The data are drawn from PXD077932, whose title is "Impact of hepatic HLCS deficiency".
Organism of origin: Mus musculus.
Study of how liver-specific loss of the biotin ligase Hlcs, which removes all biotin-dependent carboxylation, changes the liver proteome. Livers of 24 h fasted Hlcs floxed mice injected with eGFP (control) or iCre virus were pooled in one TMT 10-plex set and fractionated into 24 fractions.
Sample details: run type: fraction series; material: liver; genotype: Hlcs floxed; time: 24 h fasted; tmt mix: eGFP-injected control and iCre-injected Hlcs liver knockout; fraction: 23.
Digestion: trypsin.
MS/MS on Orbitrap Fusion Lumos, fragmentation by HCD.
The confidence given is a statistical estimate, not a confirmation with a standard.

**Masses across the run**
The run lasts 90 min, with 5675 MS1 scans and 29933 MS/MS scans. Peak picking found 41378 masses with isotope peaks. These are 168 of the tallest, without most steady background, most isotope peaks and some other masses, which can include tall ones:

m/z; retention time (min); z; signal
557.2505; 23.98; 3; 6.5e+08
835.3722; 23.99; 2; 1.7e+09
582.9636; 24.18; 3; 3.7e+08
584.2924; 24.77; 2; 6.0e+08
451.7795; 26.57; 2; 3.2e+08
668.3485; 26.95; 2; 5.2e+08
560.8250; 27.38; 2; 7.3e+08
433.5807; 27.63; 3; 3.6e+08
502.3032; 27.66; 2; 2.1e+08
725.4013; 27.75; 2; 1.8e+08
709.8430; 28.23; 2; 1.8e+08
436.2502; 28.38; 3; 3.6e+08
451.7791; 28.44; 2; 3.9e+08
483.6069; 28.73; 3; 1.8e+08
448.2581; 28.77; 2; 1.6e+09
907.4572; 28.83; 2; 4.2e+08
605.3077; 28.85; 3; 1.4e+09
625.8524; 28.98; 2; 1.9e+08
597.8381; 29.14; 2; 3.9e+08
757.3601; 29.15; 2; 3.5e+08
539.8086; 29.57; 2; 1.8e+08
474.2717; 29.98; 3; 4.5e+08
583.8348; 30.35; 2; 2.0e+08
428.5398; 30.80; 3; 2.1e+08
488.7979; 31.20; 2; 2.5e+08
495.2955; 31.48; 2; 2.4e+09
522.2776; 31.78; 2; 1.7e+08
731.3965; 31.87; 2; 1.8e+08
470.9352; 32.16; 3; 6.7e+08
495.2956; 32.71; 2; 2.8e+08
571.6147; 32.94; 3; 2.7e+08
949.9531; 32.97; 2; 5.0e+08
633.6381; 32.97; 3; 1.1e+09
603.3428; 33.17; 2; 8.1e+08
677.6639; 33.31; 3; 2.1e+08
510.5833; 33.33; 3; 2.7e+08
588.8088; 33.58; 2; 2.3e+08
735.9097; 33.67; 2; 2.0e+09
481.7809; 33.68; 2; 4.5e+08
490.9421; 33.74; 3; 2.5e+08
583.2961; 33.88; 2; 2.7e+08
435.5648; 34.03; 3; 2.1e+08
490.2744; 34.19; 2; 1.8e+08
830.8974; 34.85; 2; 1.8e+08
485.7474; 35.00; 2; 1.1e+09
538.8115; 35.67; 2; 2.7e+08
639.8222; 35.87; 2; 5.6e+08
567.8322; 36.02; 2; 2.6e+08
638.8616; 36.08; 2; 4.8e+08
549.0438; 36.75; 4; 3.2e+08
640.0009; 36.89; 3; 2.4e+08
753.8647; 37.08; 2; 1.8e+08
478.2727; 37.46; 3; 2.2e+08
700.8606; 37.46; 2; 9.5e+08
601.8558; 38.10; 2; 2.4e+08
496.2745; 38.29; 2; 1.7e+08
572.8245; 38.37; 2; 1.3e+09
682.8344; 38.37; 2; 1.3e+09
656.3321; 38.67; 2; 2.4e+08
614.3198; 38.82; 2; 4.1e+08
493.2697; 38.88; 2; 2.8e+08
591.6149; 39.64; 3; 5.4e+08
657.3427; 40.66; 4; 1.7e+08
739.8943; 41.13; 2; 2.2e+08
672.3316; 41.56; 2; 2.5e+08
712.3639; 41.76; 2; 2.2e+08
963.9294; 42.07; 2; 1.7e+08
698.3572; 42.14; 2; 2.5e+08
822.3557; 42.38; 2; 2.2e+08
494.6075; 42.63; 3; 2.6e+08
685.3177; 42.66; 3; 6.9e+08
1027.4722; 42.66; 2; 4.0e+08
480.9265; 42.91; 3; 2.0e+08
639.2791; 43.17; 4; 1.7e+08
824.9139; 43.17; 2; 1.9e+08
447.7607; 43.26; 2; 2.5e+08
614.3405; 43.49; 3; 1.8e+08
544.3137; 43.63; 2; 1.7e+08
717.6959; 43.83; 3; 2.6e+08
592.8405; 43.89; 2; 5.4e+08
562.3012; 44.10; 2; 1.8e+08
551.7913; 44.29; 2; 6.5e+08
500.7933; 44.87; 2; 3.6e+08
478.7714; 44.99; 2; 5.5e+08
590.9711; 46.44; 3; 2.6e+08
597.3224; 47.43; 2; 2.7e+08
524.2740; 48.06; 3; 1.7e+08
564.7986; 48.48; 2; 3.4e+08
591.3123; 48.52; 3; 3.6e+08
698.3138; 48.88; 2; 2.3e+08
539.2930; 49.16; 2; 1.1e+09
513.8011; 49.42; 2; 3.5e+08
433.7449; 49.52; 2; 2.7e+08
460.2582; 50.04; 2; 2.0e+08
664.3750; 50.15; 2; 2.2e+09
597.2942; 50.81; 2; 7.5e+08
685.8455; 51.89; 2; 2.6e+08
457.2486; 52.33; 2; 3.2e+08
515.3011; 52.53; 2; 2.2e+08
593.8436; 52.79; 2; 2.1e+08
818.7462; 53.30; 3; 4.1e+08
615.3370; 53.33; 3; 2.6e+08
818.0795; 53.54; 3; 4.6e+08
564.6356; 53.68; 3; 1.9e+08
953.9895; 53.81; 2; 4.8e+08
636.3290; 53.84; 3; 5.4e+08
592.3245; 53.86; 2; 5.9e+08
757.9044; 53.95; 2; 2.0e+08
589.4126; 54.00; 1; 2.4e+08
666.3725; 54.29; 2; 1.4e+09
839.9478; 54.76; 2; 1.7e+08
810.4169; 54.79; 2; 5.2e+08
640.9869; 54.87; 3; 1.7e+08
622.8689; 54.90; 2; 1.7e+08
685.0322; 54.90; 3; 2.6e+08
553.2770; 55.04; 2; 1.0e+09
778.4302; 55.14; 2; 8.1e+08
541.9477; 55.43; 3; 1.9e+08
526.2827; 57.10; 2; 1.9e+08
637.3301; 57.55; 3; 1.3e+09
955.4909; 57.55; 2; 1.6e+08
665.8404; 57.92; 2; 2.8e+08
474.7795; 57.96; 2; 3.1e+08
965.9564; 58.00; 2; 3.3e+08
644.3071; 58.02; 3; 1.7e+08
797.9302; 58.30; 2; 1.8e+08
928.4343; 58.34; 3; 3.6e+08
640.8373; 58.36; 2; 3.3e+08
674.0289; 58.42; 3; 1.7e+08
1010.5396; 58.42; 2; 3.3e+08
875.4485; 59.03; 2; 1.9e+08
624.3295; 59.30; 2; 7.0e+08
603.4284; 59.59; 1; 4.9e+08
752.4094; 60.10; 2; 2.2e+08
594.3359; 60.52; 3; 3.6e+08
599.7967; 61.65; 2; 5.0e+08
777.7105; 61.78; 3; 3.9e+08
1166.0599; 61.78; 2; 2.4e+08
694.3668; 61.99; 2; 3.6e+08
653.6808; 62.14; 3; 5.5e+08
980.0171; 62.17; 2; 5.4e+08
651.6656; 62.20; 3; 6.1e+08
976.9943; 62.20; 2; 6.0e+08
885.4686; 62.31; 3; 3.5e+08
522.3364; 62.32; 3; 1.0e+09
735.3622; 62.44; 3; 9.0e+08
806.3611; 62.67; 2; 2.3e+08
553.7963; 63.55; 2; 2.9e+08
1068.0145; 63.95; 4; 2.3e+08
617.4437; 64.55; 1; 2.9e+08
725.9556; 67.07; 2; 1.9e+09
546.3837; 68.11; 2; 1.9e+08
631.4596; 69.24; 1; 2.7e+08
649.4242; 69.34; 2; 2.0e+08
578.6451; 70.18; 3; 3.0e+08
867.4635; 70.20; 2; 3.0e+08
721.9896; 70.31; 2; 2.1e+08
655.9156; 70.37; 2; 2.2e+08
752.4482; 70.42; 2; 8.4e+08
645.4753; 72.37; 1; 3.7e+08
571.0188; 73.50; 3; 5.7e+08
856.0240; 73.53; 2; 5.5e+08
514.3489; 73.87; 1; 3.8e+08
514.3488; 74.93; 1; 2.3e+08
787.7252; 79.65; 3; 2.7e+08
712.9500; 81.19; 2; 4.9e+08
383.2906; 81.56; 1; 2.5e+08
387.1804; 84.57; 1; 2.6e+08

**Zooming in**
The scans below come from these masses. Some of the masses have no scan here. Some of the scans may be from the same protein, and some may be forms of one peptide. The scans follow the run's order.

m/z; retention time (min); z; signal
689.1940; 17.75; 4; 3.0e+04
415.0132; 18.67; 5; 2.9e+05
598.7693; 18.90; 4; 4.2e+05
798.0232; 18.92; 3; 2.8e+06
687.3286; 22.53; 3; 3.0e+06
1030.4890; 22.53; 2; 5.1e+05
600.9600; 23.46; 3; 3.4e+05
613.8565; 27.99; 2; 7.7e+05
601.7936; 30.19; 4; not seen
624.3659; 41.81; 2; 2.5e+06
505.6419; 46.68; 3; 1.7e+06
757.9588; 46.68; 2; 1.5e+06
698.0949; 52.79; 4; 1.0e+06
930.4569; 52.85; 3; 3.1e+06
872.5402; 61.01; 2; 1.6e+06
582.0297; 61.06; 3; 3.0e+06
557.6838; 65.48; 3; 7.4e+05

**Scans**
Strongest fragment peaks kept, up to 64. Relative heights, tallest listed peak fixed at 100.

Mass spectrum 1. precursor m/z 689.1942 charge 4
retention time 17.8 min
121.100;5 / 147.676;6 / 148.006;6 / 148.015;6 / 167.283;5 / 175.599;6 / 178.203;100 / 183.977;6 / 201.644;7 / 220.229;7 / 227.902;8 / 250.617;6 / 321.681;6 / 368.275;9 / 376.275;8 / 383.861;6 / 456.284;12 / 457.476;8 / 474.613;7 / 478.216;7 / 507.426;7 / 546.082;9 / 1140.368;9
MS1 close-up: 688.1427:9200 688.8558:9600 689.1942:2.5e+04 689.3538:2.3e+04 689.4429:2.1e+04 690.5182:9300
Marked peaks: none made
Sequence: unidentified

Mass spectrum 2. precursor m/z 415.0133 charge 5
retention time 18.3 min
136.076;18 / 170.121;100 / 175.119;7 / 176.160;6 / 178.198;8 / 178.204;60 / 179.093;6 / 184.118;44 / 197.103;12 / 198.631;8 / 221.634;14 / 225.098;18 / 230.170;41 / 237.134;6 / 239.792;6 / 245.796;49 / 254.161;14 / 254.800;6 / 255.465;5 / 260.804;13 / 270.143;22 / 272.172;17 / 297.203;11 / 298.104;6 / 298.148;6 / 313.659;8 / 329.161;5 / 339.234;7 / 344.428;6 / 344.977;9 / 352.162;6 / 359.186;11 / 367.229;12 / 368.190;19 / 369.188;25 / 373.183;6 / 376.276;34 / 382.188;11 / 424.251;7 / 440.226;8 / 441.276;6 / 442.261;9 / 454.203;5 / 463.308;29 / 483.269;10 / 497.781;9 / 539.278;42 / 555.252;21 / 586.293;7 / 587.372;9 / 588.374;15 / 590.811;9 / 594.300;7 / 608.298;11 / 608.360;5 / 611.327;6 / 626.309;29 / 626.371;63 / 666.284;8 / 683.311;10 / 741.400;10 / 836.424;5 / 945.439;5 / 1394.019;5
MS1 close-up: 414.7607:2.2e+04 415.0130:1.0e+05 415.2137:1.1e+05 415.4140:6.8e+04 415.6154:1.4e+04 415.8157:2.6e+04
Marked peaks: 136.076 -> Y immonium, 184.118 -> b1 2+, 230.170 -> tag ion, 270.143 -> b3 2+, 313.659 -> b4 2+, 339.234 -> a1, 367.229 -> b1, 369.188 -> PRD internal, 373.183 -> b5-H2O 2+, 376.276 -> y1, 382.188 -> b5 2+, 424.251 -> b2, 440.226 -> GEPR internal, 463.308 -> y2, 497.781 -> y6 2+, 539.278 -> b3, 590.811 -> y8 2+, 608.298 -> b4-H2O, 608.360 -> y3-H2O, 626.309 -> b4, 626.371 -> y3, 741.400 -> y4
Sequence: (+229.16)-HGN(+0.98)SHQGEPRDYSK(+229.16) [very high, 99%]
Protein: Keratin, type I cytoskeletal 10 (KRT10, P13645, Homo sapiens) (or a close relative), a common contaminant

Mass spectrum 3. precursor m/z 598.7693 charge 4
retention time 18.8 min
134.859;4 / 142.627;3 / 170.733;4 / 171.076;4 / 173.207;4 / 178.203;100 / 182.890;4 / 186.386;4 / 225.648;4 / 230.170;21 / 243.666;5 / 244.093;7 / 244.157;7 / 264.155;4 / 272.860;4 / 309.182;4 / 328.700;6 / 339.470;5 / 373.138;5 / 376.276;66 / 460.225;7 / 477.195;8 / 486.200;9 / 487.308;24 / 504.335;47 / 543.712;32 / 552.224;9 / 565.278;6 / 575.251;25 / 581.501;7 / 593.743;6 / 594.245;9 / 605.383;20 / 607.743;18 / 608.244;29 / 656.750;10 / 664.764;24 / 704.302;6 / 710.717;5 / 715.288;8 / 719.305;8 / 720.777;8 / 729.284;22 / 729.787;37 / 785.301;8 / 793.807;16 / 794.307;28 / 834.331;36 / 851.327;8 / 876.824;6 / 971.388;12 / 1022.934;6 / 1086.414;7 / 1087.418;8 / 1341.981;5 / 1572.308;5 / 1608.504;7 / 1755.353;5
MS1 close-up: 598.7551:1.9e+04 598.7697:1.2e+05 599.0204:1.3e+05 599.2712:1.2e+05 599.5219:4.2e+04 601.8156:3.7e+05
Marked peaks: 230.170 -> tag ion, 244.093 -> DQ internal, 244.157 -> y2-NH3 2+, 373.138 -> NEE internal, 376.276 -> y1, 460.225 -> b2, 477.195 -> b7-H2O 2+, 486.200 -> b7 2+, 487.308 -> y2-NH3, 504.335 -> y2, 543.712 -> b8 2+, 575.251 -> b3, 605.383 -> y3, 607.743 -> b9 2+, 664.764 -> b10 2+, 719.305 -> b5, 720.777 -> b11-NH3 2+, 729.284 -> b11 2+, 729.787 -> b11 2+ isotope, 793.807 -> b12 2+, 794.307 -> b12 2+ isotope, 834.331 -> b6, 971.388 -> b7, 1086.414 -> b8, 1087.418 -> b8 isotope
Sequence: (+229.16)-DDDSGDHDQNEENSTQK(+229.16) [very high, 99%]
Protein: Eukaryotic translation initiation factor 4E type 2 (Eif4e2, Q8BMB3)

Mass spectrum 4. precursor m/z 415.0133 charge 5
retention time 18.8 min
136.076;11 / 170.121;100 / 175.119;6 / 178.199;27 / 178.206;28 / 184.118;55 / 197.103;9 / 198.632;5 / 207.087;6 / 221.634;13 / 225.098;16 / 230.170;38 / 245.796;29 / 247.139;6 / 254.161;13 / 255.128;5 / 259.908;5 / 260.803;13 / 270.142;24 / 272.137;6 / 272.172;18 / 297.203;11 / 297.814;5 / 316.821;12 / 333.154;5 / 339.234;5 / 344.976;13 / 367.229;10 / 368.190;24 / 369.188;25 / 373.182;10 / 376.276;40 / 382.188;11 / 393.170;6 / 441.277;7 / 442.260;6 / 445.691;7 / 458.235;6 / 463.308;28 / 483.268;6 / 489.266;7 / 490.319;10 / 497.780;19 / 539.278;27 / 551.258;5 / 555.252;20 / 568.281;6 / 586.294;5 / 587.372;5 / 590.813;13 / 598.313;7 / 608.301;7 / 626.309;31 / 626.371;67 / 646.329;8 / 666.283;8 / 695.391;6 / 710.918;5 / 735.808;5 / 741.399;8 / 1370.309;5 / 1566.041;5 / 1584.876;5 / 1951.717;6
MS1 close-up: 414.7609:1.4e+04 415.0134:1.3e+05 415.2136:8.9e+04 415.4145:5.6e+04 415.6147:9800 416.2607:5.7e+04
The same precursor as scan 2. Recurring here: that scan's b4, b5 2+, y1, y2, y3, y4, y6 2+ and y8 2+.
Marked peaks: 136.076 -> Y immonium, 184.118 -> b1 2+, 197.103 -> SH-CO internal, 207.087 -> SH-H2O internal, 225.098 -> SH internal, 230.170 -> tag ion, 254.161 -> PR internal, 255.128 -> b5 3+, 270.142 -> b3 2+, 272.137 -> RD internal, 297.814 -> b6 3+, 316.821 -> b7 3+, 339.234 -> a1, 367.229 -> b1, 369.188 -> PRD internal, 373.182 -> b5-H2O 2+, 376.276 -> y1, 382.188 -> b5 2+, 463.308 -> y2, 489.266 -> y6-NH3 2+, 497.780 -> y6 2+, 539.278 -> b3, 590.813 -> y8 2+, 598.313 -> a4, 608.301 -> b4-H2O, 626.309 -> b4, 626.371 -> y3, 646.329 -> y9-NH3 2+, 741.399 -> y4
Sequence: (+229.16)-HGN(+0.98)SHQGEPRDYSK(+229.16) [very high, 98%]
Protein: Keratin, type I cytoskeletal 10 (KRT10, P13645, Homo sapiens) (or a close relative), a common contaminant

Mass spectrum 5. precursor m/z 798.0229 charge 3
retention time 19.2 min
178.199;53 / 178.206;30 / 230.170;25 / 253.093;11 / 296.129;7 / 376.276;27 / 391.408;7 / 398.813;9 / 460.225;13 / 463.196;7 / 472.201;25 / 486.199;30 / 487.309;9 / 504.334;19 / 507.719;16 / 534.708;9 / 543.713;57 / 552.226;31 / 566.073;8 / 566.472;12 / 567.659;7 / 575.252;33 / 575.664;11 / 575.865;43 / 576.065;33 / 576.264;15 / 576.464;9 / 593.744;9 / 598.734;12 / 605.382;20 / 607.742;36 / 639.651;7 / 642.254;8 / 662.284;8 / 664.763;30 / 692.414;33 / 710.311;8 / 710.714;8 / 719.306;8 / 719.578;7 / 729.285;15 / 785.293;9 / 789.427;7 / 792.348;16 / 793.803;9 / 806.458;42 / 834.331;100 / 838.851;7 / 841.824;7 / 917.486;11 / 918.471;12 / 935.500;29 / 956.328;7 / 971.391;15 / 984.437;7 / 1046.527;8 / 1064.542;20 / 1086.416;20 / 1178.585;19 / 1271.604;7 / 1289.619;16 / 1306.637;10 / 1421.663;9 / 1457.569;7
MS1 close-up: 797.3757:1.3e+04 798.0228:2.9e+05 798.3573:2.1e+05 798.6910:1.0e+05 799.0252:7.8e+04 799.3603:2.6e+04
The same neutral mass as scan 3, at another charge and at about the same time. The peaks in common include scan 3's b8 2+, b9 2+, b10 2+, b11 2+, b12 2+, y1, y2 and y3.
Marked peaks: 230.170 -> tag ion, 253.093 -> DH internal, 376.276 -> y1, 460.225 -> b2, 486.199 -> b7 2+, 487.309 -> y2-NH3, 504.334 -> y2, 534.708 -> b8-H2O 2+, 543.713 -> b8 2+, 575.252 -> b3, 598.734 -> b9-H2O 2+, 605.382 -> y3, 607.742 -> b9 2+, 662.284 -> b4, 664.763 -> b10 2+, 692.414 -> y4, 719.306 -> b5, 729.285 -> b11 2+, 785.293 -> b12-NH3 2+, 789.427 -> y5-NH3, 792.348 -> parent-NH3 3+, 793.803 -> b12 2+, 806.458 -> y5, 834.331 -> b6, 841.824 -> b13-H2O 2+, 917.486 -> y6-H2O, 918.471 -> y6-NH3, 935.500 -> y6, 971.391 -> b7, 1046.527 -> y7-H2O, 1064.542 -> y7, 1086.416 -> b8, 1178.585 -> y8, 1289.619 -> y9-NH3, 1306.637 -> y9, 1421.663 -> y10, 1457.569 -> b11
Sequence: (+229.16)-DDDSGDHDQNEENSTQK(+229.16) [very high, 99%]
Protein: Eukaryotic translation initiation factor 4E type 2 (Eif4e2, Q8BMB3)

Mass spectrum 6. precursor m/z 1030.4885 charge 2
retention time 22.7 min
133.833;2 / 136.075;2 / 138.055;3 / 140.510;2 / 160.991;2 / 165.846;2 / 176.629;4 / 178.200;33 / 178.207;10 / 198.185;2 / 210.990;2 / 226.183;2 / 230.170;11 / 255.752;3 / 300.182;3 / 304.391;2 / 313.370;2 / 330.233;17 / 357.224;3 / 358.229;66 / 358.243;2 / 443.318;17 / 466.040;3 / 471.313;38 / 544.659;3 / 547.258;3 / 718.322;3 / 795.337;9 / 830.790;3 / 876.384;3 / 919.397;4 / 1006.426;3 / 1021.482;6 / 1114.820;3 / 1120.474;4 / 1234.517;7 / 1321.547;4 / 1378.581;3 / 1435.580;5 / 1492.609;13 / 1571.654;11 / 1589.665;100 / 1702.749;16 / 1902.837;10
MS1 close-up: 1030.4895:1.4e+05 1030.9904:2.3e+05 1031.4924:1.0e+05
Marked peaks: 230.170 -> tag ion, 330.233 -> a1, 358.229 -> b1, 443.318 -> a2, 471.313 -> b2, 547.258 -> y7, 718.322 -> y10, 795.337 -> y23 2+, 919.397 -> y13, 1006.426 -> y14, 1021.482 -> parent-H2O 2+, 1120.474 -> y16, 1234.517 -> y18, 1321.547 -> y19, 1378.581 -> y20, 1435.580 -> y21, 1492.609 -> y22, 1571.654 -> y23-H2O, 1589.665 -> y23, 1702.749 -> y24
Sequence: (+229.16)-QIPGGGSGGGGSGSGGGGGGSGGGR [very high, 99%]
Protein: Signal recognition particle subunit SRP68 (Srp68, Q8BMA6)

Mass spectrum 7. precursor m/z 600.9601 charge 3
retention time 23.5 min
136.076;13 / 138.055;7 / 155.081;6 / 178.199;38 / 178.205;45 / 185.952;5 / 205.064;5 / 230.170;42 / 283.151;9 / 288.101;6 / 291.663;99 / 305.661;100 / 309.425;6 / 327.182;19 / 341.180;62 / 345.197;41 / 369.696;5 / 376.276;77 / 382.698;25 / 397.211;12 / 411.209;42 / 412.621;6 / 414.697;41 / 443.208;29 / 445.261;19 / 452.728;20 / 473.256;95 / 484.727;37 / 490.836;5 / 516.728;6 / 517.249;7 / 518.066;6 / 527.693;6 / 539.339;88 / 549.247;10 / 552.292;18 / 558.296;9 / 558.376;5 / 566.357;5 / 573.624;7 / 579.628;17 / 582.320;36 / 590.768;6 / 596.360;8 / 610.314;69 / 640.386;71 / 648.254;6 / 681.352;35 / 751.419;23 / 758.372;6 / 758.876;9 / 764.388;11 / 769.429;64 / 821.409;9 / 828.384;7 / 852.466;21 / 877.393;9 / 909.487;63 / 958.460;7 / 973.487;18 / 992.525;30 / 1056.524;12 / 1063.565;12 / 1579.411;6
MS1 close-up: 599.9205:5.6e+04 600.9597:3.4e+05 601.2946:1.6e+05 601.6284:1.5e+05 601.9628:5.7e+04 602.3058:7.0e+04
Marked peaks: 136.076 -> Y immonium, 205.064 -> M(+15.99)G internal, 230.170 -> tag ion, 305.661 -> b3 2+, 341.180 -> b4 2+, 345.197 -> b1, 376.276 -> y1, 414.697 -> b5 2+, 443.208 -> b6 2+, 445.261 -> a2, 473.256 -> b2, 516.728 -> b7 2+, 539.339 -> y2, 579.628 -> parent-CH4SO 3+, 582.320 -> a3, 610.314 -> b3, 640.386 -> y3, 681.352 -> b4, 751.419 -> y4-H2O, 764.388 -> b5-CH4SO, 769.429 -> y4, 821.409 -> b6-CH4SO, 828.384 -> b5, 852.466 -> y5-CH4SO, 909.487 -> y6-CH4SO, 973.487 -> y6, 1056.524 -> y7-CH4SO
Sequence: (+229.16)-DQHAM(+15.99)GM(+15.99)ETYK(+229.16) [very high, 99%]
Protein: Ubiquitin carboxyl-terminal hydrolase 34 (Usp34, Q6ZQ93)

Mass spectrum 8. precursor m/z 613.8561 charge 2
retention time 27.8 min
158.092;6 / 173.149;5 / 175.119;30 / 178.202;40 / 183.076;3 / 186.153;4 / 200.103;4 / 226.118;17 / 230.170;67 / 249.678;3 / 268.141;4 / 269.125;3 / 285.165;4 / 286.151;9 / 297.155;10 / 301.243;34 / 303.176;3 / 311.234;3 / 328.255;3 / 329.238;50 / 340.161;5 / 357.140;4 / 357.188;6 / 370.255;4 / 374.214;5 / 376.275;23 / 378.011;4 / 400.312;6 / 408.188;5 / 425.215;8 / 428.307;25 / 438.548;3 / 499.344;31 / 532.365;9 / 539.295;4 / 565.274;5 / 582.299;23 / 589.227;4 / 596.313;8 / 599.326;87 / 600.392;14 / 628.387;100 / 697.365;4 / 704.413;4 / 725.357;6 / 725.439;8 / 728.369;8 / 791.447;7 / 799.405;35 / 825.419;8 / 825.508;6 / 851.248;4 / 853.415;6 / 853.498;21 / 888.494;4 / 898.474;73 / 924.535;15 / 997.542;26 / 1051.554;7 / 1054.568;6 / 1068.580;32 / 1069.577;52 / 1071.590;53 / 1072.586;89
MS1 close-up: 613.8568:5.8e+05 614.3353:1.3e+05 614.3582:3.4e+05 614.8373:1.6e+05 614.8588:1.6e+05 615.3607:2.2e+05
Marked peaks: 158.092 -> y1-NH3, 175.119 -> y1, 200.103 -> QA internal, 226.118 -> PQ internal, 230.170 -> tag ion, 285.165 -> y2-H2O, 286.151 -> y2-NH3, 297.155 -> PQA internal, 301.243 -> a1, 303.176 -> y2, 329.238 -> b1, 357.188 -> y3-NH3, 374.214 -> y3, 400.312 -> a2, 425.215 -> PQAQ internal, 428.307 -> b2, 499.344 -> b3, 582.299 -> y5-NH3, 599.326 -> y5, 600.392 -> a4, 628.387 -> b4, 725.439 -> b5, 728.369 -> y6, 799.405 -> y7, 825.508 -> a6, 853.498 -> b6, 898.474 -> y8, 924.535 -> b7
Sequence: (+229.16)-VVAEPQAQR [very high, 99%]
Protein: La-related protein 4B (Larp4b, Q6A0A2)

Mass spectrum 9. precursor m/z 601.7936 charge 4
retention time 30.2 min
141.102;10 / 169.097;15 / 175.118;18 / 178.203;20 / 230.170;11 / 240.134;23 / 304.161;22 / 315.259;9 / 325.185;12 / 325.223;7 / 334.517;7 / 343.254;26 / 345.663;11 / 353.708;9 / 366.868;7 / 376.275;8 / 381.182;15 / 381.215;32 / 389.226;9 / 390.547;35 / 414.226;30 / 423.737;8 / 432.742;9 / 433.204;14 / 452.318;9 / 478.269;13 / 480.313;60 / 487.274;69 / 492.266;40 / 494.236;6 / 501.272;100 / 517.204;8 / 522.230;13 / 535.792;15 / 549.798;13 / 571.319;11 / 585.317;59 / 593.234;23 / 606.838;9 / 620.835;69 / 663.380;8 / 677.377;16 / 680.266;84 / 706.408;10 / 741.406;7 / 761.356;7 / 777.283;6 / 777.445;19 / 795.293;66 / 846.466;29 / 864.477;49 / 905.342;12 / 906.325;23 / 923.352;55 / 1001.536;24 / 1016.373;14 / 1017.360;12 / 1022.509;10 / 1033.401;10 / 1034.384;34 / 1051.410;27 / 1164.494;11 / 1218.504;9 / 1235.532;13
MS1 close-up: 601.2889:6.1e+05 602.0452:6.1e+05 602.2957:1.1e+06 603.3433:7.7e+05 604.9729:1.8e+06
Marked peaks: 141.102 -> PA-CO internal, 169.097 -> PA internal, 175.118 -> y1, 230.170 -> tag ion, 240.134 -> PAA internal, 304.161 -> y2, 315.259 -> a1, 334.517 -> b7 3+, 343.254 -> b1, 353.708 -> b4 2+, 366.868 -> b8 3+, 389.226 -> b5 2+, 390.547 -> b9 3+, 414.226 -> b10 3+, 423.737 -> b6-H2O 2+, 432.742 -> b6 2+, 433.204 -> y3, 452.318 -> a2, 480.313 -> b2, 492.266 -> b7-H2O 2+, 501.272 -> b7 2+, 517.204 -> y8-H2O 2+, 522.230 -> PEASH internal, 549.798 -> b8 2+, 585.317 -> b9 2+, 593.234 -> y4, 620.835 -> b10 2+, 677.377 -> b11 2+, 680.266 -> y5, 706.408 -> b4, 741.406 -> b12 2+, 777.283 -> y6-H2O, 777.445 -> b5, 795.293 -> y6, 846.466 -> b6-H2O, 864.477 -> b6, 905.342 -> y7-H2O, 906.325 -> y7-NH3, 923.352 -> y7, 1001.536 -> b7, 1033.401 -> y8-H2O, 1034.384 -> y8-NH3, 1051.410 -> y8, 1164.494 -> y9, 1218.504 -> y10-NH3, 1235.532 -> y10
Sequence: (+229.16)-IHPEASHPAAIQQDSC(+57.02)EER [very high, 99%]
Protein: Protein Niban 1 (Niban1, Q3UW53)

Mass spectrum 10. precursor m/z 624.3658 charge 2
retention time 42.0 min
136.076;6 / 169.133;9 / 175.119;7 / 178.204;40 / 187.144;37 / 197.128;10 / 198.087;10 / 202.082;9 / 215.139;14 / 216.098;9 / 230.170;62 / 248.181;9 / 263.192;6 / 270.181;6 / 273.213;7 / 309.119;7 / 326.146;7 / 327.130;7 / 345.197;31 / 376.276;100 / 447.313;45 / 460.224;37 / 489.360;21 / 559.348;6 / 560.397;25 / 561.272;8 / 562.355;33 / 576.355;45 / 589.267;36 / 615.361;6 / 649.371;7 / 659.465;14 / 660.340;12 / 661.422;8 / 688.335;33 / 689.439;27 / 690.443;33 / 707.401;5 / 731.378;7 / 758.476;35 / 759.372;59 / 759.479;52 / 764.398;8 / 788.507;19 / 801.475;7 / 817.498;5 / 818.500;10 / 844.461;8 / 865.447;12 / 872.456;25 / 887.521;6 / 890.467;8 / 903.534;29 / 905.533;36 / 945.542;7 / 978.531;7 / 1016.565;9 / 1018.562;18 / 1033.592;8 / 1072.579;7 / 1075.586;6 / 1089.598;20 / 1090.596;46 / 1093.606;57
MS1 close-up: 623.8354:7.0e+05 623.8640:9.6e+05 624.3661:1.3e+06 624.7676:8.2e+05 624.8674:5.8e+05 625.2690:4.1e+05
Marked peaks: 230.170 -> tag ion, 345.197 -> b1, 376.276 -> y1, 460.224 -> b2, 489.360 -> y2, 560.397 -> y3, 561.272 -> a3, 589.267 -> b3, 615.361 -> parent-H2O 2+, 659.465 -> y4, 660.340 -> a4, 688.335 -> b4, 731.378 -> a5, 759.372 -> b5, 788.507 -> y5, 844.461 -> a6, 872.456 -> b6, 903.534 -> y6
Sequence: (+229.16)-DDEVAIK(+229.16) [very high, 99%]
Protein: NFX1-type zinc finger-containing protein 1 (Znfx1, Q8R151)

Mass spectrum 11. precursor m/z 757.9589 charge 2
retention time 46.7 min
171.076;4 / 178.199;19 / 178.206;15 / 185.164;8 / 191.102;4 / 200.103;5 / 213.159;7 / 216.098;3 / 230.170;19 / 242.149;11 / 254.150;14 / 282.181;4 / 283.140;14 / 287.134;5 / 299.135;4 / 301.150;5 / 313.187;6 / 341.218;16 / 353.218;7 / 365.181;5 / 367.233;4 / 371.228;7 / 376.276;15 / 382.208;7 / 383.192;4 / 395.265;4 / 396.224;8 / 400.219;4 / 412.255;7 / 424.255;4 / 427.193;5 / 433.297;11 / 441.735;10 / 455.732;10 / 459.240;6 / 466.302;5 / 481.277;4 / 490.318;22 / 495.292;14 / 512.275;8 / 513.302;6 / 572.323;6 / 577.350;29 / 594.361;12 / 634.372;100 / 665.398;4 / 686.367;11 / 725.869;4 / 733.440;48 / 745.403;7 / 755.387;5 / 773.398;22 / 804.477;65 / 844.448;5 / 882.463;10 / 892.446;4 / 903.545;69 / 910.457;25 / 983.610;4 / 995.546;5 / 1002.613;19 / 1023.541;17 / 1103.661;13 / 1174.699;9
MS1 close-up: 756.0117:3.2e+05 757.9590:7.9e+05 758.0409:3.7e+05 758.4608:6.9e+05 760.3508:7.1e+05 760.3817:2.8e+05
Marked peaks: 185.164 -> a2, 200.103 -> QA internal, 213.159 -> b2, 230.170 -> tag ion, 242.149 -> LQ internal, 283.140 -> QAT-H2O internal, 301.150 -> QAT internal, 313.187 -> LQA internal, 341.218 -> b3, 371.228 -> ATVV internal, 376.276 -> y1, 400.219 -> QATV internal, 412.255 -> b4, 433.297 -> y2, 490.318 -> y3, 495.292 -> b5-H2O, 513.302 -> b5, 577.350 -> y4, 594.361 -> b6-H2O, 634.372 -> y5, 733.440 -> y6, 804.477 -> y7, 903.545 -> y8, 1002.613 -> y9, 1103.661 -> y10, 1174.699 -> y11
Sequence: VLQATVVAVGSGGK(+229.16) [very high, 99%]
Protein: 10 kDa heat shock protein, mitochondrial (Hspe1, Q64433)

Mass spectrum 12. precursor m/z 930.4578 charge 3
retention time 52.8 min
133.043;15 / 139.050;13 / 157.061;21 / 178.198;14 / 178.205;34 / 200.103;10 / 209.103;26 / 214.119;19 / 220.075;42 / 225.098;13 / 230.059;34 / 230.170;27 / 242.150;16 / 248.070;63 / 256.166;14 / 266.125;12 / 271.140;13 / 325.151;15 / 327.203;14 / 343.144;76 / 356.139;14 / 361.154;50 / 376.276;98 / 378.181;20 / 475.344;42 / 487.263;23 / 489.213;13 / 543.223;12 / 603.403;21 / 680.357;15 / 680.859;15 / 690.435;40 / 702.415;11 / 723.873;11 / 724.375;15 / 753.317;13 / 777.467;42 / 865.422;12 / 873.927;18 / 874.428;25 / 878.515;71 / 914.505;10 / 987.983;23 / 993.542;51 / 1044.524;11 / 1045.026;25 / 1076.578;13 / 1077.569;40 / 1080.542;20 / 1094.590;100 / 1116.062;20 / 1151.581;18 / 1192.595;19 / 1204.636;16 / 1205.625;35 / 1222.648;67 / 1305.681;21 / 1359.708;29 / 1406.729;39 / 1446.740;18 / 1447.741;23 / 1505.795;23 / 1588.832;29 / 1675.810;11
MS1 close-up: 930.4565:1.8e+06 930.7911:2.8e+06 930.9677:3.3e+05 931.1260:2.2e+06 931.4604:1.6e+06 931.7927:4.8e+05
Marked peaks: 133.043 -> a1, 200.103 -> QA internal, 214.119 -> AAA internal, 220.075 -> a2, 225.098 -> SH internal, 230.059 -> b2-H2O, 230.170 -> tag ion, 242.150 -> LQ internal, 248.070 -> b2, 256.166 -> AAI internal, 266.125 -> HQ internal, 271.140 -> QAA internal, 327.203 -> AAAI internal, 343.144 -> b3-H2O, 361.154 -> b3, 376.276 -> y1, 475.344 -> y2, 489.213 -> b4, 543.223 -> b5-NH3, 603.403 -> y3, 680.357 -> y10 2+, 680.859 -> y10 2+ isotope, 690.435 -> y4, 723.873 -> y11 2+, 724.375 -> y11 2+ isotope, 777.467 -> y5, 873.927 -> y14 2+, 874.428 -> y14 2+ isotope, 878.515 -> y6, 987.983 -> y16 2+, 993.542 -> y7, 1044.524 -> y17 2+, 1045.026 -> y17 2+ isotope, 1076.578 -> y8-H2O, 1077.569 -> y8-NH3, 1094.590 -> y8, 1204.636 -> y9-H2O, 1205.625 -> y9-NH3, 1222.648 -> y9, 1359.708 -> y10, 1446.740 -> y11, 1447.741 -> y11 isotope, 1675.810 -> y13
Sequence: C(+57.02)SLQAAAILDANDSHQTDTSSQVK(+229.16) [very high, 99%]
Protein: Signal recognition particle subunit SRP68 (Srp68, Q8BMA6)

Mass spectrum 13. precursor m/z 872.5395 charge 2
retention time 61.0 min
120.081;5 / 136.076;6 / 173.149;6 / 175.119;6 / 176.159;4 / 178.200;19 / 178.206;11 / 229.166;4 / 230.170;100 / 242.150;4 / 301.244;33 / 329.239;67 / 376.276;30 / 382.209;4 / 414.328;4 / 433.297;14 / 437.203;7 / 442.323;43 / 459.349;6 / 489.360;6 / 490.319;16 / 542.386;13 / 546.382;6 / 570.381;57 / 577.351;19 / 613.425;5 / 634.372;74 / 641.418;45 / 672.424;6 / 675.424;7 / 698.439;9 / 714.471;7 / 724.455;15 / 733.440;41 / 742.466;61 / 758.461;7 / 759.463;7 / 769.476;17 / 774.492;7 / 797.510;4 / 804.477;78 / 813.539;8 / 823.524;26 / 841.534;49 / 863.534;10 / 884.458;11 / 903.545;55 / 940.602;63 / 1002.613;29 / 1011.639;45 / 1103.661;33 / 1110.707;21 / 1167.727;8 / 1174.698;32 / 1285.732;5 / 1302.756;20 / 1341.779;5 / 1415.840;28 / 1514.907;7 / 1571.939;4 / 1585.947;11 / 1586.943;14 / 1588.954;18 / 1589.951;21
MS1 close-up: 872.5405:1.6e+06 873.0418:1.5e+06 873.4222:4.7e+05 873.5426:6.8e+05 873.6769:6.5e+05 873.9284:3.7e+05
Relative to scan 11, this peptide measures about 229.16 Da heavier. The peaks in common include that scan's y4, y5, y6, y7, y8, y9, y10 and y11. Shifted by that mass: scan 11's b2 to 442.323, b3 to 570.381, b4 to 641.418, b5 to 742.466.
Marked peaks: 230.170 -> tag ion, 242.150 -> LQ internal, 301.244 -> a1, 329.239 -> b1, 376.276 -> y1, 414.328 -> a2, 433.297 -> y2, 442.323 -> b2, 490.319 -> y3, 542.386 -> a3, 570.381 -> b3, 577.351 -> y4, 613.425 -> a4, 634.372 -> y5, 641.418 -> b4, 714.471 -> a5, 724.455 -> b5-H2O, 733.440 -> y6, 742.466 -> b5, 804.477 -> y7, 813.539 -> a6, 823.524 -> b6-H2O, 841.534 -> b6, 863.534 -> parent-H2O 2+, 903.545 -> y8, 940.602 -> b7, 1002.613 -> y9, 1011.639 -> b8, 1103.661 -> y10, 1110.707 -> b9, 1167.727 -> b10, 1174.698 -> y11, 1285.732 -> y12-NH3, 1302.756 -> y12, 1415.840 -> y13
Sequence: (+229.16)-VLQATVVAVGSGGK(+229.16) [very high, 99%]
Protein: 10 kDa heat shock protein, mitochondrial (Hspe1, Q64433)

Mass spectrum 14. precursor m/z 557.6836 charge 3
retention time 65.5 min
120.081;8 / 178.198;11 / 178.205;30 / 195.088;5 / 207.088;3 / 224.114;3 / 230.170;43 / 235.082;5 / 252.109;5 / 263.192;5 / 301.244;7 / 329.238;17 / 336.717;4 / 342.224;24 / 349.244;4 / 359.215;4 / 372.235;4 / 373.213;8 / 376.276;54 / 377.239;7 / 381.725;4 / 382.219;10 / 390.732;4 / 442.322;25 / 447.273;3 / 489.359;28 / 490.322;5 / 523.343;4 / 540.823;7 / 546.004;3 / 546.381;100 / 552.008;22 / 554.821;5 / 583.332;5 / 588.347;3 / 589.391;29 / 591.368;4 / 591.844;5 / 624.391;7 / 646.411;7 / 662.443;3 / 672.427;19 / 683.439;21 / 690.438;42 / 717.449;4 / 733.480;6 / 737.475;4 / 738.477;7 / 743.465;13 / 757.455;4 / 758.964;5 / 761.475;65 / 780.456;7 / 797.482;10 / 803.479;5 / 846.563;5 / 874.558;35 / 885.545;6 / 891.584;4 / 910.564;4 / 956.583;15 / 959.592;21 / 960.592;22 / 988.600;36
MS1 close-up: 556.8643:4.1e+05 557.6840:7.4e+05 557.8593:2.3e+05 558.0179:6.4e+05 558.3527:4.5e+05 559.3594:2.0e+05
Marked peaks: 120.081 -> F immonium, 195.088 -> HG internal, 224.114 -> NH-CO internal, 230.170 -> tag ion, 252.109 -> NH internal, 301.244 -> a1, 329.238 -> b1, 342.224 -> y4 2+, 376.276 -> y1, 390.732 -> y5-NH3 2+, 442.322 -> b2, 447.273 -> y6-NH3 2+, 489.359 -> y2, 546.381 -> y3, 552.008 -> parent-NH3 3+, 554.821 -> b8-NH3 2+, 583.332 -> b9-NH3 2+, 589.391 -> b3, 591.844 -> b9 2+, 662.443 -> a4, 672.427 -> b4-H2O, 683.439 -> y4, 690.438 -> b4, 733.480 -> a5, 743.465 -> b5-H2O, 761.475 -> b5, 780.456 -> y5-NH3, 797.482 -> y5, 846.563 -> a6, 874.558 -> b6, 910.564 -> y6, 988.600 -> b7
Sequence: (+229.16)-VLFTALNHGLK(+229.16) [very high, 99%]
Protein: Sphingomyelin phosphodiesterase (Smpd1, Q04519)

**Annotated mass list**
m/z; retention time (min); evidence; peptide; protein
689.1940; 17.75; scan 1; no label; -
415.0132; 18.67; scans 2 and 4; (+229.16)-HGN(+0.98)SHQGEPRDYSK(+229.16); KRT10 of Homo sapiens (or a close relative), a contaminant
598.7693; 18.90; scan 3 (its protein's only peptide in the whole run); (+229.16)-DDDSGDHDQNEENSTQK(+229.16); Eif4e2 (rests on one peptide)
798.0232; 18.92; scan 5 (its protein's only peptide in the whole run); (+229.16)-DDDSGDHDQNEENSTQK(+229.16); Eif4e2 (rests on one peptide)
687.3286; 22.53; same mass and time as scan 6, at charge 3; (+229.16)-QIPGGGSGGGGSGSGGGGGGSGGGR; Srp68
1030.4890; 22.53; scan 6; (+229.16)-QIPGGGSGGGGSGSGGGGGGSGGGR; Srp68
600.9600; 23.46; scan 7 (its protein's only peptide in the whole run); (+229.16)-DQHAM(+15.99)GM(+15.99)ETYK(+229.16); Usp34 (rests on one peptide)
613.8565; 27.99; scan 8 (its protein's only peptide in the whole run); (+229.16)-VVAEPQAQR; Larp4b (rests on one peptide)
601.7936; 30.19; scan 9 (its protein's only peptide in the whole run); (+229.16)-IHPEASHPAAIQQDSC(+57.02)EER; Niban1 (rests on one peptide)
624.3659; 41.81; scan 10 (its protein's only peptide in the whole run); (+229.16)-DDEVAIK(+229.16); Znfx1 (rests on one peptide)
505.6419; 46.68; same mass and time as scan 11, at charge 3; VLQATVVAVGSGGK(+229.16); Hspe1
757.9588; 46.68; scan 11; VLQATVVAVGSGGK(+229.16); Hspe1
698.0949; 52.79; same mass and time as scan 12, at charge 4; C(+57.02)SLQAAAILDANDSHQTDTSSQVK(+229.16); Srp68
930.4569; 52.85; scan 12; C(+57.02)SLQAAAILDANDSHQTDTSSQVK(+229.16); Srp68
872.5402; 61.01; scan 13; (+229.16)-VLQATVVAVGSGGK(+229.16); Hspe1
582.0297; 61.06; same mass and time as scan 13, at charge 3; (+229.16)-VLQATVVAVGSGGK(+229.16); Hspe1
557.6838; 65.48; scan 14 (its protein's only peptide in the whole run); (+229.16)-VLFTALNHGLK(+229.16); Smpd1 (rests on one peptide)

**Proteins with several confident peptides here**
- Scans 6 and 12: 2 peptides of Signal recognition particle subunit SRP68 (Srp68, Q8BMA6). These scans cover residues 6-30 and 524-547 of its 625 residues.